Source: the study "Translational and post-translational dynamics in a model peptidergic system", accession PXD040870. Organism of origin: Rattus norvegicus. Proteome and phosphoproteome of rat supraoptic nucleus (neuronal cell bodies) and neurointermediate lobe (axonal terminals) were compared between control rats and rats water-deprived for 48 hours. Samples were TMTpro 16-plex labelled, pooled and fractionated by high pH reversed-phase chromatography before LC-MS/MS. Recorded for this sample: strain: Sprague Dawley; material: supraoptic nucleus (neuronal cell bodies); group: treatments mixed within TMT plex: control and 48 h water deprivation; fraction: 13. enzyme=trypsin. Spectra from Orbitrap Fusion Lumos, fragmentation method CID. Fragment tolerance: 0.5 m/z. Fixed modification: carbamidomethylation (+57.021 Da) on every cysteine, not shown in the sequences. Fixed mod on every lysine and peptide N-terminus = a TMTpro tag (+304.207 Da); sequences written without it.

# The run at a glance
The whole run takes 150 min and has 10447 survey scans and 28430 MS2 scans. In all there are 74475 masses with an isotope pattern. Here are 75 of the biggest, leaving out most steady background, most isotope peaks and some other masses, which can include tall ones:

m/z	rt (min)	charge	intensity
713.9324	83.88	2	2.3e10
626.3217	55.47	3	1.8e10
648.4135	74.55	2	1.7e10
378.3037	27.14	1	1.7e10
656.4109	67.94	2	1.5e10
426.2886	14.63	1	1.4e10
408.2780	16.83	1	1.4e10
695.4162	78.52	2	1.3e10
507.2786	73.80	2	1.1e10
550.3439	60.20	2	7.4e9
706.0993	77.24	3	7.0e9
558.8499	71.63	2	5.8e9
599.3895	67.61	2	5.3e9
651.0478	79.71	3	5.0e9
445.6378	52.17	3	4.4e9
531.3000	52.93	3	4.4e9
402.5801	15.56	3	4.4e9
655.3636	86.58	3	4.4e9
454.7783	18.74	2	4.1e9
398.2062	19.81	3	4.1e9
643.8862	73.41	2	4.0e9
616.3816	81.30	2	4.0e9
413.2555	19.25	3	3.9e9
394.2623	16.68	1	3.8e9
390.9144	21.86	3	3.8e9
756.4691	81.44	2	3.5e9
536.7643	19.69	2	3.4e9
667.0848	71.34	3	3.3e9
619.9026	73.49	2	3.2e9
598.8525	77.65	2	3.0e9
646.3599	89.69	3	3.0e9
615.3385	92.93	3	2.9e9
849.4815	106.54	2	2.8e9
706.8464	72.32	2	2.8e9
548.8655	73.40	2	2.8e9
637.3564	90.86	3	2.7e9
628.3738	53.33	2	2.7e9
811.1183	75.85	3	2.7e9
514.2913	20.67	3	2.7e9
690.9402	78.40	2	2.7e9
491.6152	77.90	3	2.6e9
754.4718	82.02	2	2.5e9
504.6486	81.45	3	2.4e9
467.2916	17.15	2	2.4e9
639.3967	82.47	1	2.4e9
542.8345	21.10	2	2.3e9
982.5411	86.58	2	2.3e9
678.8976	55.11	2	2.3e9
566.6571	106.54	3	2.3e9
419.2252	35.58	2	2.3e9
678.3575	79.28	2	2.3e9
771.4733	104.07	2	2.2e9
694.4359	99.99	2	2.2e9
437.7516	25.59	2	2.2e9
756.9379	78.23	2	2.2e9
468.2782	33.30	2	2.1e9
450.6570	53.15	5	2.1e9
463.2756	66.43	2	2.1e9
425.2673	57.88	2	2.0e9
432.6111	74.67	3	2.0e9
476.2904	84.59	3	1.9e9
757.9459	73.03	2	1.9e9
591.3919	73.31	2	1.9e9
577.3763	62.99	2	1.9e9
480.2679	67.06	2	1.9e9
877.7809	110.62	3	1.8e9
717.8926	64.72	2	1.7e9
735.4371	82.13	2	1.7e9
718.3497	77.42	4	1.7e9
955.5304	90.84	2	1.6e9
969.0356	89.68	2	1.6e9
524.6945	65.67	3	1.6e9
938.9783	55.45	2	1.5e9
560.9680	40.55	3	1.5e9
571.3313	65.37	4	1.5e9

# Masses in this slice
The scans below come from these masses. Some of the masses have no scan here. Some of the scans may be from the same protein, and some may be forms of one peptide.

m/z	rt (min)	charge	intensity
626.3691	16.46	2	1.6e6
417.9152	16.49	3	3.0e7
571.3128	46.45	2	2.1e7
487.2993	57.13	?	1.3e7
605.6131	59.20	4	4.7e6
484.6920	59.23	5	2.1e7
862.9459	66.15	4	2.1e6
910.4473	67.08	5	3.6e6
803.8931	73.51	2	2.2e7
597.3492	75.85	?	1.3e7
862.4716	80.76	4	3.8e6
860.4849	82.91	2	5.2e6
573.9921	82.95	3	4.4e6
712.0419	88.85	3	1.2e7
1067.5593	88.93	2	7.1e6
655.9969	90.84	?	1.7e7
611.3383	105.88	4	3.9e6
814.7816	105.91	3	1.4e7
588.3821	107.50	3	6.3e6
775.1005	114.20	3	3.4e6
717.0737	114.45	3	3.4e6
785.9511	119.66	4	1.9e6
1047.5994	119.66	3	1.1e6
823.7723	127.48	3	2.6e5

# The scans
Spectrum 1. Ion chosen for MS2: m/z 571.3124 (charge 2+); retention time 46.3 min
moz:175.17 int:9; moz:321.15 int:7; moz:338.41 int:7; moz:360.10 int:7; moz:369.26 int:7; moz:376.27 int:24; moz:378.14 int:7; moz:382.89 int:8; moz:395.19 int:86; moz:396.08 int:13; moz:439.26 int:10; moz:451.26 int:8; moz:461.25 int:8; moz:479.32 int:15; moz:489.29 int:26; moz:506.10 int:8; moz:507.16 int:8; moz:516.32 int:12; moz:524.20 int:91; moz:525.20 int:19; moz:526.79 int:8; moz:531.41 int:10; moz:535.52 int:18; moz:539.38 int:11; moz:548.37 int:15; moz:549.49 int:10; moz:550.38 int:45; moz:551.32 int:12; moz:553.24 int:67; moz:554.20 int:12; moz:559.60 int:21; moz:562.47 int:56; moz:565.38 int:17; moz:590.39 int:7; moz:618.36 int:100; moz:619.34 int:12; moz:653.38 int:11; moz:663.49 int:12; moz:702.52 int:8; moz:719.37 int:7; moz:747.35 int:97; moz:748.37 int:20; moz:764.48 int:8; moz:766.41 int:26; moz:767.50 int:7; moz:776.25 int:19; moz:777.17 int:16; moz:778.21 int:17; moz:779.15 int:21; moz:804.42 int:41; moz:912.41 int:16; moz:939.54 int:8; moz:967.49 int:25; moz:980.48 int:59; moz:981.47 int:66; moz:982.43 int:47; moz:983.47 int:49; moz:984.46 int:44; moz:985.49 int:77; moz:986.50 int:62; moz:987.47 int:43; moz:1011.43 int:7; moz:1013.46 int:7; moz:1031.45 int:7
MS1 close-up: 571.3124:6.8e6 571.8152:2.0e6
Putative peptide: AIEEGYR
Probability: 0.99
Identified fragments: y1+ = 175.17, y3+ = 395.19, y4+ = 524.20, y5+ = 653.38, y6+ = 766.41, b1+ = 376.27, b2+ = 489.29, b3+ = 618.36, b4+ = 747.35, b5+ = 804.42, b6+ = 967.49, y2-NH3+ = 321.15, y3-NH3+ = 378.14, a2+ = 461.25, a3+ = 590.39, a4+ = 719.37, a6+ = 939.54, precursor-H2O++ = 562.47, y3+ isotope = 396.08, y4+ isotope = 525.20, b3+ isotope = 619.34, y6+ isotope = 767.50

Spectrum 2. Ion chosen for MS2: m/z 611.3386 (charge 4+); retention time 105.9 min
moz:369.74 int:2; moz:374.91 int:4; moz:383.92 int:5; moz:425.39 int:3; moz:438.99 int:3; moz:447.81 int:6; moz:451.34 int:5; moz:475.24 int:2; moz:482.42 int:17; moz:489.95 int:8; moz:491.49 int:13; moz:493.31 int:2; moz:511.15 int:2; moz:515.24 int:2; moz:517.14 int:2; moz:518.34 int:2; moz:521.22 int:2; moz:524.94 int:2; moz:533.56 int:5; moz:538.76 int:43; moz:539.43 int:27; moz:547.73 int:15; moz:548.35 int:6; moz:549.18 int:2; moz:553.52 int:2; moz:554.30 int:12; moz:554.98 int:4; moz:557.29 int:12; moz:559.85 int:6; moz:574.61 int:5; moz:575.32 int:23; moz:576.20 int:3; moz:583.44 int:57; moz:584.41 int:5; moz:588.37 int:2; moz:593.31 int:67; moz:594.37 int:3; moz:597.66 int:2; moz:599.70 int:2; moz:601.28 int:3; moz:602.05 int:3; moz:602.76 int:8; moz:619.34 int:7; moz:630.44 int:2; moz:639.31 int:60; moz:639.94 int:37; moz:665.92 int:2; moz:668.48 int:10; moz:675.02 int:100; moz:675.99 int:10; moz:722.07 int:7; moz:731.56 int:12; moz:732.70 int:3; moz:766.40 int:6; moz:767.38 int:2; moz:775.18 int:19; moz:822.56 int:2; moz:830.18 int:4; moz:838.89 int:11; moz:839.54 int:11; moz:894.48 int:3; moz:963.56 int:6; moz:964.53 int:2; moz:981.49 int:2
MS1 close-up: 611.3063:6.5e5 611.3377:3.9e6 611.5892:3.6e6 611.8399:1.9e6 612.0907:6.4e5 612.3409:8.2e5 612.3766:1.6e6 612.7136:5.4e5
Putative peptide: VNTFQSIAGLEENFHK
Probability: 0.99
Identified fragments: y1+ = 451.34, y2+ = 588.37, y8++ = 639.31, y9++ = 675.02, y10++ = 731.56, y11++ = 775.18, y12++ = 838.89, b3+ = 619.34, b4+ = 766.40, b5+ = 894.48, b6+ = 981.49, b6++ = 491.49, b8++ = 583.44, b10++ = 668.48, b9-H2O++ or y13-H2O+++ = 602.76, b4+ isotope = 767.38

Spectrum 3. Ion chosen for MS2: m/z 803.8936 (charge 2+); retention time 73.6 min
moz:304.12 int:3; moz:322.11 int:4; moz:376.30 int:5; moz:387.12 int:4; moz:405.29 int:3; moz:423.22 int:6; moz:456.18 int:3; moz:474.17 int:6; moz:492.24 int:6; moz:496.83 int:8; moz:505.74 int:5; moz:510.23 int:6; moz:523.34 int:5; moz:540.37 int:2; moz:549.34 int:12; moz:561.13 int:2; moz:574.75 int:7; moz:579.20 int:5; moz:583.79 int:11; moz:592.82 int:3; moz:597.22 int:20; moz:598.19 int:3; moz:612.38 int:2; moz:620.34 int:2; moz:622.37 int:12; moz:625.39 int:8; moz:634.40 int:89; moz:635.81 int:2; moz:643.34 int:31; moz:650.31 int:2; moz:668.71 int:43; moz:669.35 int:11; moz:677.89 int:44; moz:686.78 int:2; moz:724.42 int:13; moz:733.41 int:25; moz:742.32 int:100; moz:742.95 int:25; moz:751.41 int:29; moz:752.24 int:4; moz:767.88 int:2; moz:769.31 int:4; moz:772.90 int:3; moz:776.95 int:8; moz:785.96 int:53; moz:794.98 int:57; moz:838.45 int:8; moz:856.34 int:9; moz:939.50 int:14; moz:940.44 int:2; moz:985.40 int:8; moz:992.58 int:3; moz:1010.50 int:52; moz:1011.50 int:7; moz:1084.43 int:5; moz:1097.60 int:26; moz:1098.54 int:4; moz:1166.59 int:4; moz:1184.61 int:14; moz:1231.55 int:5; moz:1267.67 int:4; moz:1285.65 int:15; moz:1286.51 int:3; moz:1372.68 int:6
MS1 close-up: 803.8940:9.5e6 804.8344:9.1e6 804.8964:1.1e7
Putative peptide: AFVESTASSTSES
Probability: 0.99
Identified fragments: y3+ = 322.11, y4+ = 423.22, y5+ = 510.23, y6+ = 597.22, y8+ = 769.31, y9+ = 856.34, y10+ = 985.40, y11+ = 1084.43, y12+ = 1231.55, b1+ = 376.30, b2+ = 523.34, b3+ = 622.37, b4+ = 751.41, b5+ = 838.45, b6+ = 939.50, b7+ = 1010.50, b8+ = 1097.60, b9+ = 1184.61, b10+ = 1285.65, b11+ = 1372.68, y3-H2O+ = 304.12, y5-H2O+ = 492.24, y6-H2O+ = 579.20, y7-H2O+ = 650.31, b4-H2O+ = 733.41, b7-H2O+ = 992.58, b9-H2O+ = 1166.59, b10-H2O+ = 1267.67, precursor-H2O++ = 794.98, y6+ isotope = 598.19, b4+ isotope = 752.24, b6+ isotope = 940.44, b7+ isotope = 1011.50, b8+ isotope = 1098.54, b10+ isotope = 1286.51

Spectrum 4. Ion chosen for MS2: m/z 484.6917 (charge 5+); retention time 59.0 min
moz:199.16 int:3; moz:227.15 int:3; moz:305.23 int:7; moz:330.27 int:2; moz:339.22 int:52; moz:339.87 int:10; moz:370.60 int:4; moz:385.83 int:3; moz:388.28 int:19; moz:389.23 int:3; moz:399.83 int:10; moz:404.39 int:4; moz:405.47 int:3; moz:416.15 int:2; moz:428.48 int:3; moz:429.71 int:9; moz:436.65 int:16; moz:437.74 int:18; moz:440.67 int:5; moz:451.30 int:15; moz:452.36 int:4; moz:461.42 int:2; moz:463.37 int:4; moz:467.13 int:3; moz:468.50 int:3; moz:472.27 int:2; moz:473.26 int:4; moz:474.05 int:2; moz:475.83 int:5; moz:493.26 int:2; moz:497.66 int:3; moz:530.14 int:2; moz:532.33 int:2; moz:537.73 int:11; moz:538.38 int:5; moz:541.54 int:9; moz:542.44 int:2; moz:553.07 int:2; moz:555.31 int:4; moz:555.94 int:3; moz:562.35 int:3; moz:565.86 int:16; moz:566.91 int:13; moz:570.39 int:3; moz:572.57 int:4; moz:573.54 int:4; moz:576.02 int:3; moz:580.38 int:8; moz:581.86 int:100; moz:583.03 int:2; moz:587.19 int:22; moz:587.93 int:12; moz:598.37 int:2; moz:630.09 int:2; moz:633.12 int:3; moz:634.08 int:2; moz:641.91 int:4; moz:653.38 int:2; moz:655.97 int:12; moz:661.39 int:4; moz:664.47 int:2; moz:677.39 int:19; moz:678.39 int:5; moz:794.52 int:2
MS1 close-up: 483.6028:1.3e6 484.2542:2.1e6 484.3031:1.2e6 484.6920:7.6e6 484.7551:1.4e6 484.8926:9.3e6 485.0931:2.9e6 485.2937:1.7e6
Putative peptide: VQEHYLVHKPEK
Probability: 0.99
Identified fragments: y1+ = 451.30, y2+ = 580.38, y3+ = 677.39, y3++ = 339.22, y8+++ = 541.54, b1+ = 404.39, b3+ = 661.39, b4++ = 399.83, b6++ = 537.73, b8++ = 655.97, b8+++ = 437.74, b9+++ = 581.86, y2-H2O+ = 562.35, b7++ or y9+++ = 587.19, y1+ isotope = 452.36, y3+ isotope = 678.39

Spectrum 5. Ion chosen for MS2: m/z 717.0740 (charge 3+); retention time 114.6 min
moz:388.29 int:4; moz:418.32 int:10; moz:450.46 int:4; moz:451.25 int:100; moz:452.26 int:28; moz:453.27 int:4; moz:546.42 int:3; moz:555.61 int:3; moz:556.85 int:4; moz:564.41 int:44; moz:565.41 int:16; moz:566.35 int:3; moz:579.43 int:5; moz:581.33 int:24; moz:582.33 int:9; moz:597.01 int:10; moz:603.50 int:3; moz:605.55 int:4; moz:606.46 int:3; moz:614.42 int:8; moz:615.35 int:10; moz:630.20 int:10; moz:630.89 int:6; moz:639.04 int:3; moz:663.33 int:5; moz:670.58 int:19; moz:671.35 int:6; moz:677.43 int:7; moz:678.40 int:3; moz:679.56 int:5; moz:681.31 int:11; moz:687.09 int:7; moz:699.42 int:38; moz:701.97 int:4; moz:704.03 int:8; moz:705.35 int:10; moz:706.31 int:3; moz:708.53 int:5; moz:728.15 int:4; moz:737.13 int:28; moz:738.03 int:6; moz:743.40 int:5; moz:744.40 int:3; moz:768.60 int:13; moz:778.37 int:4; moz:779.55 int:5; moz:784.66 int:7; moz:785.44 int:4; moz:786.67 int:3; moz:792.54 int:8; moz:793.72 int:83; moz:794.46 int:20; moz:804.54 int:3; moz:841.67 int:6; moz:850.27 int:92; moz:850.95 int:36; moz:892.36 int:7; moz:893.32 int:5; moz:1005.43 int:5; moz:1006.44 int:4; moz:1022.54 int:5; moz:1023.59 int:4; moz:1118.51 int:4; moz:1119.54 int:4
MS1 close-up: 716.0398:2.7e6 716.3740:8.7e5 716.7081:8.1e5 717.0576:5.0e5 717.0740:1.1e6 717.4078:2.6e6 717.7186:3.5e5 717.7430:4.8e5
Putative peptide: LYPTDQSTFDLLK
Probability: 0.99
Identified fragments: y1+ = 451.25, y2+ = 564.41, y4+ = 792.54, b1+ = 418.32, b2+ = 581.33, b4+ = 779.55, b6+ = 1022.54, b10++ = 737.13, b11++ = 793.72, b12++ = 850.27, b8-H2O++ = 597.01, b9-H2O++ = 670.58, y1+ isotope = 452.26, y2+ isotope = 565.41, b2+ isotope = 582.33

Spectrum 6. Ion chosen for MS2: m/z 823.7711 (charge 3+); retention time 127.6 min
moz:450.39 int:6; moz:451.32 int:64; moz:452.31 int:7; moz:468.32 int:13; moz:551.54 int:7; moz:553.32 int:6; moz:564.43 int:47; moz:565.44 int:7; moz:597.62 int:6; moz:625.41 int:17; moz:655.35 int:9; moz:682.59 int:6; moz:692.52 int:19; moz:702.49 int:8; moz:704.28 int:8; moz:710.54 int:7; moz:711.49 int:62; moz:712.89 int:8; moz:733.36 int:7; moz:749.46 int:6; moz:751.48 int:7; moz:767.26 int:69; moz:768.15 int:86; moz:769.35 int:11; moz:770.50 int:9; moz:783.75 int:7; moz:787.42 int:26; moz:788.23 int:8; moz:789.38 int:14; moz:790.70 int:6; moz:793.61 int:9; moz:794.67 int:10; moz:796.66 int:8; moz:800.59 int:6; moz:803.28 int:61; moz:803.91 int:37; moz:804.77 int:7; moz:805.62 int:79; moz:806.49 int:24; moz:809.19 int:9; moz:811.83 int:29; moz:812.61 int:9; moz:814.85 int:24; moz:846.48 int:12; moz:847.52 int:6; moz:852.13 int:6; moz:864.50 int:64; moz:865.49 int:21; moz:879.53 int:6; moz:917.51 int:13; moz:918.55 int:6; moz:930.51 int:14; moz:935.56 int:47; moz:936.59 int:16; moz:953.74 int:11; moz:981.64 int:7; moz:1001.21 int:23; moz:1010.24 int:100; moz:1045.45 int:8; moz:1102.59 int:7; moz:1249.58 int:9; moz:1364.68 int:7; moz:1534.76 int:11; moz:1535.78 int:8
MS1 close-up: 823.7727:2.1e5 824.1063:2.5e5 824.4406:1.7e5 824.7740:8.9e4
Putative peptide: MFAIYDGFDGLAN(deam)GQIK
Probability: 0.98
Identified fragments: y1+ = 451.32, y2+ = 564.43, y3+ = 692.52, y5+ = 864.50, y6+ = 935.56, y6++ = 468.32, y8++ = 553.32, y11++ = 712.89, b5+ = 930.51, b6+ = 1045.45, b7+ = 1102.59, b8+ = 1249.58, b8++ = 625.41, b9+ = 1364.68, b10++ = 711.49, b11+ = 1534.76, b11++ = 768.15, b12++ = 803.28, b15++ = 953.74, b16++ = 1010.24, y5-H2O+ = 846.48, y6-H2O+ = 917.51, b10-H2O++ = 702.49, b12-H2O++ = 794.67, b16-H2O++ = 1001.21, y1+ isotope = 452.31, y2+ isotope = 565.44, y5+ isotope = 865.49, y6+ isotope = 936.59, b11+ isotope = 1535.78

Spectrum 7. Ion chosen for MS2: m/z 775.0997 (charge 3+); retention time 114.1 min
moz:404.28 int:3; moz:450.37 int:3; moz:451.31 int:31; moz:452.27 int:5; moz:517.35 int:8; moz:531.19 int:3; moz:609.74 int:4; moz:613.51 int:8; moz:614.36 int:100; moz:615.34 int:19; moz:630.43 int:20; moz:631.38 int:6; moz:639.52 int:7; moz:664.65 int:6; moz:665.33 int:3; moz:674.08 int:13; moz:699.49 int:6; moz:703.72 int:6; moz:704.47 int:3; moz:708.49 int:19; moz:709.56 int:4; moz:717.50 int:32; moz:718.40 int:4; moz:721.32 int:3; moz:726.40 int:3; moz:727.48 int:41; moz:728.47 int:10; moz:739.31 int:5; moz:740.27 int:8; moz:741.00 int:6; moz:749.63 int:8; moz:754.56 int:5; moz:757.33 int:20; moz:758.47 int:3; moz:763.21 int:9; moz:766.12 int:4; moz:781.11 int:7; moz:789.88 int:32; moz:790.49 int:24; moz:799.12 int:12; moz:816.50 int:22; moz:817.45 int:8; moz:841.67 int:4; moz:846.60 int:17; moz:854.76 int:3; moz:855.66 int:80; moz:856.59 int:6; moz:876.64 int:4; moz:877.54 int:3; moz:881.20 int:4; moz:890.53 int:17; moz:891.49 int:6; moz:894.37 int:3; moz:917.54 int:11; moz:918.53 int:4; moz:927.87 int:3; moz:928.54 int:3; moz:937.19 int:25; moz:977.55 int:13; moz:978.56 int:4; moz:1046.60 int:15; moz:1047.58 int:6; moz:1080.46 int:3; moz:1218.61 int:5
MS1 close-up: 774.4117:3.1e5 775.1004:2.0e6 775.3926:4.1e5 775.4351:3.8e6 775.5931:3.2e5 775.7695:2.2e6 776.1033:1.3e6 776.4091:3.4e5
Putative peptide: VIIWTEN(deam)GQSYIYK
Probability: 0.95
Identified fragments: y1+ = 451.31, y2+ = 614.36, y3+ = 727.48, y4+ = 890.53, y5+ = 977.55, y8++ = 639.52, y10++ = 754.56, b1+ = 404.28, b2+ = 517.35, b3+ = 630.43, b4+ = 816.50, b5+ = 917.54, b6+ = 1046.60, b8+ = 1218.61, b9++ = 674.08, b10++ = 717.50, b11++ = 799.12, b12++ = 855.66, b13++ = 937.19, b10-H2O++ = 708.49, b11-H2O++ = 789.88, b12-H2O++ = 846.60, y1+ isotope = 452.27, y2+ isotope = 615.34, b3+ isotope = 631.38, y3+ isotope = 728.47, b4+ isotope = 817.45, y4+ isotope = 891.49, b5+ isotope = 918.53, y5+ isotope = 978.56, b6+ isotope = 1047.58

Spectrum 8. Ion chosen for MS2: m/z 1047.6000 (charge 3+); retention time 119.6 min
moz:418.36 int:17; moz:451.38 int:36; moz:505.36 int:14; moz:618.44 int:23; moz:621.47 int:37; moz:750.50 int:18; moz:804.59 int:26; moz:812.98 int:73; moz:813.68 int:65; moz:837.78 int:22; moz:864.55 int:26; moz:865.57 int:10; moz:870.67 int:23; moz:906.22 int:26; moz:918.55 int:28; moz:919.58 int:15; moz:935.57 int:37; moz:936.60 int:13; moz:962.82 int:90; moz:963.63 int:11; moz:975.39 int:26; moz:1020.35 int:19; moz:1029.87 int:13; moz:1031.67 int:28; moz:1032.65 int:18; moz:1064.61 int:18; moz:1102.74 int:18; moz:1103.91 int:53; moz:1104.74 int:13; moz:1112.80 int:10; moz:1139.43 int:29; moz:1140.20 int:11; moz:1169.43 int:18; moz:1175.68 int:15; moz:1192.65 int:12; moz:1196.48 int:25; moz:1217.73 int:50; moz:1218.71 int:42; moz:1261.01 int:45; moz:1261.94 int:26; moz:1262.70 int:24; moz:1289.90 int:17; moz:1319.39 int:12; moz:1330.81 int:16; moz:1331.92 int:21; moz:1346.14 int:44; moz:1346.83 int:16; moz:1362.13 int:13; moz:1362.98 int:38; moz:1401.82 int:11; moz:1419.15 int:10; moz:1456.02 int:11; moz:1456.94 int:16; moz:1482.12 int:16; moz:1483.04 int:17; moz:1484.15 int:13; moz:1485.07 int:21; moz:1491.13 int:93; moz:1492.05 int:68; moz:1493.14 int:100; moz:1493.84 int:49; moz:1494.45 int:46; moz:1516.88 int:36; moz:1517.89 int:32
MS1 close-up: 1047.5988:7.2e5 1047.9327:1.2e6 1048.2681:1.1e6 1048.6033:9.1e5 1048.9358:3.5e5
Putative peptide: LSIWNIADIADKQEANEGLK
Probability: 0.99
Identified fragments: y1+ = 451.38, y3+ = 621.47, y4+ = 750.50, y5+ = 864.55, y6+ = 935.57, y7+ = 1064.61, y8+ = 1192.65, y9++ = 812.98, y10++ = 870.67, y11++ = 906.22, y12++ = 962.82, y13++ = 1020.35, y16++ = 1169.43, b1+ = 418.36, b2+ = 505.36, b3+ = 618.44, b4+ = 804.59, b5+ = 918.55, b6+ = 1031.67, b7+ = 1102.74, b8+ = 1217.73, b9+ = 1330.81, b10+ = 1401.82, b11+ = 1516.88, b12++ = 975.39, b14++ = 1103.91, b15++ = 1139.43, b16++ = 1196.48, b17++ = 1261.01, b19++ = 1346.14, y8-NH3+ = 1175.68, y5+ isotope = 865.57, b5+ isotope = 919.58, y6+ isotope = 936.60, b6+ isotope = 1032.65, b8+ isotope = 1218.71, b11+ isotope = 1517.89

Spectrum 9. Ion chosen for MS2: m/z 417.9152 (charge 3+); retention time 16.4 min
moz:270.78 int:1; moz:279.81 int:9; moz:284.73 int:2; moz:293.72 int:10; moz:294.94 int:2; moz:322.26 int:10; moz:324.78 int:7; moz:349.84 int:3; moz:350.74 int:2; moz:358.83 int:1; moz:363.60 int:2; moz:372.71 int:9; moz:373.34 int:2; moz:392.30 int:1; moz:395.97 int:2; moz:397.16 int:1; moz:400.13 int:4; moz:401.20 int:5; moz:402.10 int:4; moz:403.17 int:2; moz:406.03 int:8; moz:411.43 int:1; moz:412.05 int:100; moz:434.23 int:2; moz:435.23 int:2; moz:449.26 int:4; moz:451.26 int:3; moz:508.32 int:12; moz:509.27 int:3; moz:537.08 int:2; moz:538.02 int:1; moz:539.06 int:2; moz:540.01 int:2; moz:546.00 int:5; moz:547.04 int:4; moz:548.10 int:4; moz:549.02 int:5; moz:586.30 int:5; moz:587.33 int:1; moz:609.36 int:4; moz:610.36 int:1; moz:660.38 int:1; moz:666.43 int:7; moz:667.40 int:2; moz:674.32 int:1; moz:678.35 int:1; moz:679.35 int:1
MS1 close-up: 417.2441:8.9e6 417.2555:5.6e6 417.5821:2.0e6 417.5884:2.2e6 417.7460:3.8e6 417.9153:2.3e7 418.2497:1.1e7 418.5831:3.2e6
Putative peptide: GSHGTGK
Probability: 0.95
Identified fragments: y1+ = 451.26, y2+ = 508.32, y3+ = 609.36, y4+ = 666.43, b2+ = 449.26, b3+ = 586.30, b3++ = 293.72, b4++ = 322.26, b5++ = 372.71, b6++ = 401.20, y1-NH3+ = 434.23, precursor-H2O+++ = 412.05, y2+ isotope = 509.27, b3+ isotope = 587.33, y3+ isotope = 610.36, y4+ isotope = 667.40

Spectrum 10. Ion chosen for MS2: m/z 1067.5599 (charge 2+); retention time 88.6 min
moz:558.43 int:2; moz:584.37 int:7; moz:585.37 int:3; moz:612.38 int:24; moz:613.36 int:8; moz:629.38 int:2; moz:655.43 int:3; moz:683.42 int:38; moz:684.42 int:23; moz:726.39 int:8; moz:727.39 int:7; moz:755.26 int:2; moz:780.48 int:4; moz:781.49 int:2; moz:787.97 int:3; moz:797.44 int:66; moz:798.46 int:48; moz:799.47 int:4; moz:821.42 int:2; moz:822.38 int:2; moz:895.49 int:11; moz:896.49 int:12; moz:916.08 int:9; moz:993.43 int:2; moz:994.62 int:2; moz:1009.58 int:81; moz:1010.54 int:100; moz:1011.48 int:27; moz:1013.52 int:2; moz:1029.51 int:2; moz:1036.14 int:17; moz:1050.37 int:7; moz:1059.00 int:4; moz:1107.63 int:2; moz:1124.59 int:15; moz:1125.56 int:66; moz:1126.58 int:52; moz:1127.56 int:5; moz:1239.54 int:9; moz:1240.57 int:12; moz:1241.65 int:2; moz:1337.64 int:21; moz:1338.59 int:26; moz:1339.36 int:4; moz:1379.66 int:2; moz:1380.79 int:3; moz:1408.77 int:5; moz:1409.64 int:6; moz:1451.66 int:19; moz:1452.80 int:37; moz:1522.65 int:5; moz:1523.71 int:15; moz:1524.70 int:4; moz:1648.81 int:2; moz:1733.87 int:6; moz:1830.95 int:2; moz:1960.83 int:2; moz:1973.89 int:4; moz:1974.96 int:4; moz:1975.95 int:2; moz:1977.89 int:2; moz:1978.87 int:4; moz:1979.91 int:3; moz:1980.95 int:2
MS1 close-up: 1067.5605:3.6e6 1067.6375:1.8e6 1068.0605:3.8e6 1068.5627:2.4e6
Putative peptide: PPLAPDDDPDAPAAQLAR
Probability: 0.99
Identified fragments: y6+ = 629.38, y7+ = 726.39, y8+ = 797.44, y10+ = 1009.58, y11+ = 1124.59, y12+ = 1239.54, y14+ = 1451.66, y15+ = 1522.65, b3+ = 612.38, b4+ = 683.42, b5+ = 780.48, b6+ = 895.49, b7+ = 1010.54, b8+ = 1125.56, b10+ = 1337.64, b11+ = 1408.77, a3+ = 584.37, a4+ = 655.43, b3+ isotope = 613.36, b5+ isotope = 781.49, b7+ isotope = 1011.48, b8+ isotope = 1126.58

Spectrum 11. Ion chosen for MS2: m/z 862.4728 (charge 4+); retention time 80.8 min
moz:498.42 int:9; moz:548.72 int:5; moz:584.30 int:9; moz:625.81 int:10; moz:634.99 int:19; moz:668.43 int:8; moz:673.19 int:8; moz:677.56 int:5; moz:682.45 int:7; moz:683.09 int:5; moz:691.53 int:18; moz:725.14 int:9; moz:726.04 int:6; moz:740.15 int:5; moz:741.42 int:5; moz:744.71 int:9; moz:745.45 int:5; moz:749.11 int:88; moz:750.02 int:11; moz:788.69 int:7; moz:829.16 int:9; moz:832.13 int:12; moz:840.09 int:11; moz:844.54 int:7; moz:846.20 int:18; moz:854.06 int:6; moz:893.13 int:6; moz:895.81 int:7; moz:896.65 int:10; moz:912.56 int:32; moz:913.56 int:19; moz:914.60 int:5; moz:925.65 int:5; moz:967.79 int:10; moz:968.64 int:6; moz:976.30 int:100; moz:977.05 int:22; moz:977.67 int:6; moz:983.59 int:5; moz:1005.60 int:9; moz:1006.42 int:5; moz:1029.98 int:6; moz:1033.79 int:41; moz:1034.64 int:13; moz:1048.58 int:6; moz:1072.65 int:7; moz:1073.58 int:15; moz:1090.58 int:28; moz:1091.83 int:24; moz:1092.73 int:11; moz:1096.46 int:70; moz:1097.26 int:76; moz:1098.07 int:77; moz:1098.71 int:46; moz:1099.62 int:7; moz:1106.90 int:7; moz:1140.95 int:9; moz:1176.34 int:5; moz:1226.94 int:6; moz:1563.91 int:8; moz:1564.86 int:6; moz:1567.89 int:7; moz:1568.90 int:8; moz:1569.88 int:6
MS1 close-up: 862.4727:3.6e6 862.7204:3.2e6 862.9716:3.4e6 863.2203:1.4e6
Putative peptide: EKETATLN(deam)CQSSGSKPAAQLAWR
Probability: 0.85
Alternative assignments: EKETATLNCQSSGSKPAAQLAWR selected as M+1 (0.10)
Identified fragments for the leading candidate: y8+ = 912.56, y12++ = 788.69, y13++ = 832.13, y15++ = 976.30, y16++ = 1033.79, y18++ = 1140.95, y19++ = 1176.34, y20++ = 1226.94, y22+++ = 1005.60, b3++ = 498.42, b4+ = 1096.46, b5++ = 584.30, b6++ = 634.99, b7++ = 691.53, b8++ = 749.11, b9++ = 829.16, b10++ = 893.13, b15+++ = 846.20, b22+++ = 1091.83, b3-H2O+ = 977.67, y9++ or y5+ = 673.19, y6+ or y11++ = 744.71, y8+ isotope = 913.56

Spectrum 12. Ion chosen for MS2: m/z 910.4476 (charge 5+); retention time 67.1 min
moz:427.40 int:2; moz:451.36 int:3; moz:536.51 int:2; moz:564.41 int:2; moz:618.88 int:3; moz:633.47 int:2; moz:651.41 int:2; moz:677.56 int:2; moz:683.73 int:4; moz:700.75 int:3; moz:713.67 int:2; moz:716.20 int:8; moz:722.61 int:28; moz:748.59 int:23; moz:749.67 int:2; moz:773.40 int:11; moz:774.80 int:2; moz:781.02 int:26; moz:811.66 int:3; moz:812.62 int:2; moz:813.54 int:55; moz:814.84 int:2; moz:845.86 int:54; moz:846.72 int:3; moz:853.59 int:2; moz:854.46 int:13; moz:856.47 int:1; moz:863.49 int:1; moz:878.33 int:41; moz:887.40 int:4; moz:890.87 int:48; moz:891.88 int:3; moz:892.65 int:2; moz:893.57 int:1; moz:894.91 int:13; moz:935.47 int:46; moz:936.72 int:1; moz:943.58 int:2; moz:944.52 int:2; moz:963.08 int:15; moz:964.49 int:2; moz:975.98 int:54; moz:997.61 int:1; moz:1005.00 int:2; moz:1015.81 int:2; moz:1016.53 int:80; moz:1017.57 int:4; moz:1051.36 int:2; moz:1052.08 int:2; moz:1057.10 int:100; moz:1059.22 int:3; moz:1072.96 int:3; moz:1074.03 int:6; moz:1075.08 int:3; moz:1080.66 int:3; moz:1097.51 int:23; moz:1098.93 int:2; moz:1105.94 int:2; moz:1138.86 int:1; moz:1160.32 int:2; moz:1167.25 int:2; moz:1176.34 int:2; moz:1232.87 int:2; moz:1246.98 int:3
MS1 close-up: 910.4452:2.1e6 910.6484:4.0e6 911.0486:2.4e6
Putative peptide: unknown

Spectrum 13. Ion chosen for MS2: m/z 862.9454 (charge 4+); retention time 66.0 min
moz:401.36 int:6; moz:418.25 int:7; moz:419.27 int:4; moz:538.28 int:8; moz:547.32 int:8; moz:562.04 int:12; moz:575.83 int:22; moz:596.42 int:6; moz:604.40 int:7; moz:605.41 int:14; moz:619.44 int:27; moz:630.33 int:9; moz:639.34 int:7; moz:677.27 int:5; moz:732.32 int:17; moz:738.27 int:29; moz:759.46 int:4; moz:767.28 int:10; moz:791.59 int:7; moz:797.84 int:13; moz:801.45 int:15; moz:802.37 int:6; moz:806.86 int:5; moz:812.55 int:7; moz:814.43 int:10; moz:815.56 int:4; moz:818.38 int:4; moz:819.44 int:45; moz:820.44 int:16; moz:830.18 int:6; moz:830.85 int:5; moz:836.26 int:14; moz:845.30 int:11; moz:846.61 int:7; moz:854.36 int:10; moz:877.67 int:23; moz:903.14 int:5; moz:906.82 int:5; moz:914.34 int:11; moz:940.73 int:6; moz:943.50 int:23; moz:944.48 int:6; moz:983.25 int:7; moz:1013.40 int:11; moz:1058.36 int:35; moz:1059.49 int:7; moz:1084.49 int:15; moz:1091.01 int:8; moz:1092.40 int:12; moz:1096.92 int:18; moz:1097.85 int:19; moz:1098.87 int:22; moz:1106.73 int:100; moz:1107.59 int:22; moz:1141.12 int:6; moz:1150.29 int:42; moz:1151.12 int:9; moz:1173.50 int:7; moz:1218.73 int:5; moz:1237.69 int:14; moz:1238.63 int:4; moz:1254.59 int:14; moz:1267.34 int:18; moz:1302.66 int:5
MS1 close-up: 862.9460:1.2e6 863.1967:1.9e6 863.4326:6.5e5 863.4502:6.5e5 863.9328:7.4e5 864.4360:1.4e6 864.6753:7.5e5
Putative peptide: LEGQSPPHSPPKGPEEDDEAIQAQQR
Probability: 0.99
Identified fragments: y5+ = 630.33, y7+ = 814.43, y8+ = 943.50, y10+ = 1173.50, y11+ = 1302.66, y17++ = 1106.73, y17+++ = 738.27, y18++ = 1150.29, y18+++ = 767.28, y19++ = 1218.73, y20++ = 1267.34, y20+++ = 845.30, y21+++ = 877.67, b1+ = 418.25, b2+ = 547.32, b3+ = 604.40, b4+ = 732.32, b5+ = 819.44, b7+ = 1013.40, b8++ = 575.83, b9+ = 1237.69, b9++ = 619.44, b17+++ = 797.84, b18+++ = 836.26, b25+++ = 1092.40, y18-H2O++ = 1141.12, b5-H2O+ = 801.45, y9+ or y16++ = 1058.36, y7+ isotope = 815.56, b5+ isotope = 820.44, y8+ isotope = 944.48, b9+ isotope = 1238.63

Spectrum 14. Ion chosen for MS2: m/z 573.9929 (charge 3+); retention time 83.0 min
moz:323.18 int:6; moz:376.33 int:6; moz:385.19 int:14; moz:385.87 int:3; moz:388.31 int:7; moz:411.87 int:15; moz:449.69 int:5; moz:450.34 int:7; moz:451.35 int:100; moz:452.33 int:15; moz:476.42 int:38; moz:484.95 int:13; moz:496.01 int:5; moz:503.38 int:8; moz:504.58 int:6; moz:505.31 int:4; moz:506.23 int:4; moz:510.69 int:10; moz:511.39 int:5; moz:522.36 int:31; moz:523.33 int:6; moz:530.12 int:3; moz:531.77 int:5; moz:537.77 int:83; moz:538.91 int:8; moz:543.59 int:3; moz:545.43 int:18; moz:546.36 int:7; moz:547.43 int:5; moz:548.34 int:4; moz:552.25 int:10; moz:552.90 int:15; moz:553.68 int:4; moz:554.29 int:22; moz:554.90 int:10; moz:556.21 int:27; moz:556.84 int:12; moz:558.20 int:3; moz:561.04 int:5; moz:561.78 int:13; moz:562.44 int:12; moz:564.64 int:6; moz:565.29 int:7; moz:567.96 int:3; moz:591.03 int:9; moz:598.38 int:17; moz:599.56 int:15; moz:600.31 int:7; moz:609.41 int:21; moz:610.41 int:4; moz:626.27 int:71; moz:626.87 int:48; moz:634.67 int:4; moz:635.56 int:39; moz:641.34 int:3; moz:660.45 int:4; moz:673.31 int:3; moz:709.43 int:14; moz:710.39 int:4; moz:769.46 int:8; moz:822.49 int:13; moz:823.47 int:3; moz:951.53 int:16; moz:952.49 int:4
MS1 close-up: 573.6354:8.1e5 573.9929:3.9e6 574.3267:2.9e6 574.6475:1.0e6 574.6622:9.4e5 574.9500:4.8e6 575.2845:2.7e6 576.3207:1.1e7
Putative peptide: GALYLECSAK
Probability: 0.99
Identified fragments: y1+ = 451.35, y2+ = 522.36, y3+ = 609.41, y4+ = 769.46, y4++ = 385.19, y5++ = 449.69, y6++ = 506.23, b4+ = 709.43, b5+ = 822.49, b5++ = 411.87, b6+ = 951.53, b6++ = 476.42, b7++ = 556.21, b9++ = 635.56, y2-NH3+ = 505.31, b8-H2O++ = 591.03, b9-H2O++ = 626.27, y1+ isotope = 452.33, y2+ isotope = 523.33, y3+ isotope = 610.41, b4+ isotope = 710.39, b5+ isotope = 823.47, b6+ isotope = 952.49

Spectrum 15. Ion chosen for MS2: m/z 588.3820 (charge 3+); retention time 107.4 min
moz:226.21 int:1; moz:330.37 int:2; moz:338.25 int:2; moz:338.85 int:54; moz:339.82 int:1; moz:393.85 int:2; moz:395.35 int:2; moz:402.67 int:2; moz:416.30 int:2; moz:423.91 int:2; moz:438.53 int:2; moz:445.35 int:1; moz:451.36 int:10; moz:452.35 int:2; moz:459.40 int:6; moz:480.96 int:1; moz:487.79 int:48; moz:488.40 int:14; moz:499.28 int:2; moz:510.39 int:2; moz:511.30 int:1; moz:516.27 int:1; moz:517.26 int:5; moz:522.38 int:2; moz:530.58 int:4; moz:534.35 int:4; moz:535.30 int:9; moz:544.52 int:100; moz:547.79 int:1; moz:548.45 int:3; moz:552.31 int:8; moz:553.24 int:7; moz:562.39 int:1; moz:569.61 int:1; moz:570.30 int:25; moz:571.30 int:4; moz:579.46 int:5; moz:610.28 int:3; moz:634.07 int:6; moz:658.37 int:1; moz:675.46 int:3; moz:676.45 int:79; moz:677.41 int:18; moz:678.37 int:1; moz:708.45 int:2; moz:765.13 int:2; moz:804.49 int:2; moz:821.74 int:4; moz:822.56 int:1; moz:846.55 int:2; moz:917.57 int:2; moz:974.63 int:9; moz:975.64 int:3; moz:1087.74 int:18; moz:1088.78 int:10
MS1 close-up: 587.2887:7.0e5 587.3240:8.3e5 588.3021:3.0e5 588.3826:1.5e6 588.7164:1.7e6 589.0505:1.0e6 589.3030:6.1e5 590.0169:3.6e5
Putative peptide: SLVTVLGIPQK
Probability: 0.99
Identified fragments: y1+ = 451.36, y2+ = 579.46, y3+ = 676.45, y3++ = 338.85, y5+ = 846.55, y5++ = 423.91, b6+ = 917.57, b6++ = 459.40, b7+ = 974.63, b7++ = 487.79, b8+ = 1087.74, b8++ = 544.52, b5-H2O++ = 393.85, b8-H2O++ = 535.30, y1+ isotope = 452.35, y3+ isotope = 677.41, b7+ isotope = 975.64, b8+ isotope = 1088.78

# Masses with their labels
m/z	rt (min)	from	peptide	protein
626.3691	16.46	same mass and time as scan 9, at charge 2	GSHGTGK	Pfkp
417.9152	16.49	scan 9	GSHGTGK	Pfkp
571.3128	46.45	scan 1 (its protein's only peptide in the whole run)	AIEEGYR	Epha4 (rests on one peptide)
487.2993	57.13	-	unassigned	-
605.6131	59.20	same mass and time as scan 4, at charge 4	VQEHYLVHKPEK	Cryzl1
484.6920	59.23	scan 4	VQEHYLVHKPEK	Cryzl1
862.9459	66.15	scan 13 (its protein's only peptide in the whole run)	LEGQSPPHSPPKGPEEDDEAIQAQQR	Ecsit (rests on one peptide)
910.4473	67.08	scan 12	unassigned	-
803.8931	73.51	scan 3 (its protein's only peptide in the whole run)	AFVESTASSTSES	Rgs17 (rests on one peptide)
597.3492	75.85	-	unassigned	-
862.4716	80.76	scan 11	EKETATLN(deam)CQSSGSKPAAQLAWR	Cadm3
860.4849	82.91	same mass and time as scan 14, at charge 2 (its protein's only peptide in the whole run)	GALYLECSAK	Rhof (rests on one peptide)
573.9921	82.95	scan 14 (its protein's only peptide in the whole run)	GALYLECSAK	Rhof (rests on one peptide)
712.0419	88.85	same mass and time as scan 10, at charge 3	PPLAPDDDPDAPAAQLAR	Pcsk1n
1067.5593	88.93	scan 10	PPLAPDDDPDAPAAQLAR	Pcsk1n
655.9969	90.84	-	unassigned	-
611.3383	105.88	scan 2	VNTFQSIAGLEENFHK	Bin1
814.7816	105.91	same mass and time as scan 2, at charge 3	VNTFQSIAGLEENFHK	Bin1
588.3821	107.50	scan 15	SLVTVLGIPQK	Cadm3
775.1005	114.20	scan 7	VIIWTEN(deam)GQSYIYK	Wdr7
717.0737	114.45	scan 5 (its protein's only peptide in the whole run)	LYPTDQSTFDLLK	Nr3c1 (rests on one peptide)
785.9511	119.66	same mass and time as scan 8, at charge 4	LSIWNIADIADKQEANEGLK	Wdr7
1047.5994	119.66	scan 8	LSIWNIADIADKQEANEGLK	Wdr7
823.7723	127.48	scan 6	MFAIYDGFDGLAN(deam)GQIK	Pfkp

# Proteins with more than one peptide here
- Scans 6 and 9: 2 peptides of ATP-dependent 6-phosphofructokinase, platelet type (Pfkp, P47860). These scans cover residues 443-459 and 703-709 of its 788 residues.
- Scans 7 and 8: 2 peptides of WD repeat-containing protein 7 (Wdr7, Q9ERH3). These scans cover residues 271-284 and 353-372 of its 1488 residues.
- Scans 11 and 15: 2 peptides of Cell adhesion molecule 3 (Cadm3, Q1WIM3). These scans cover residues 120-130 and 142-164 of its 396 residues.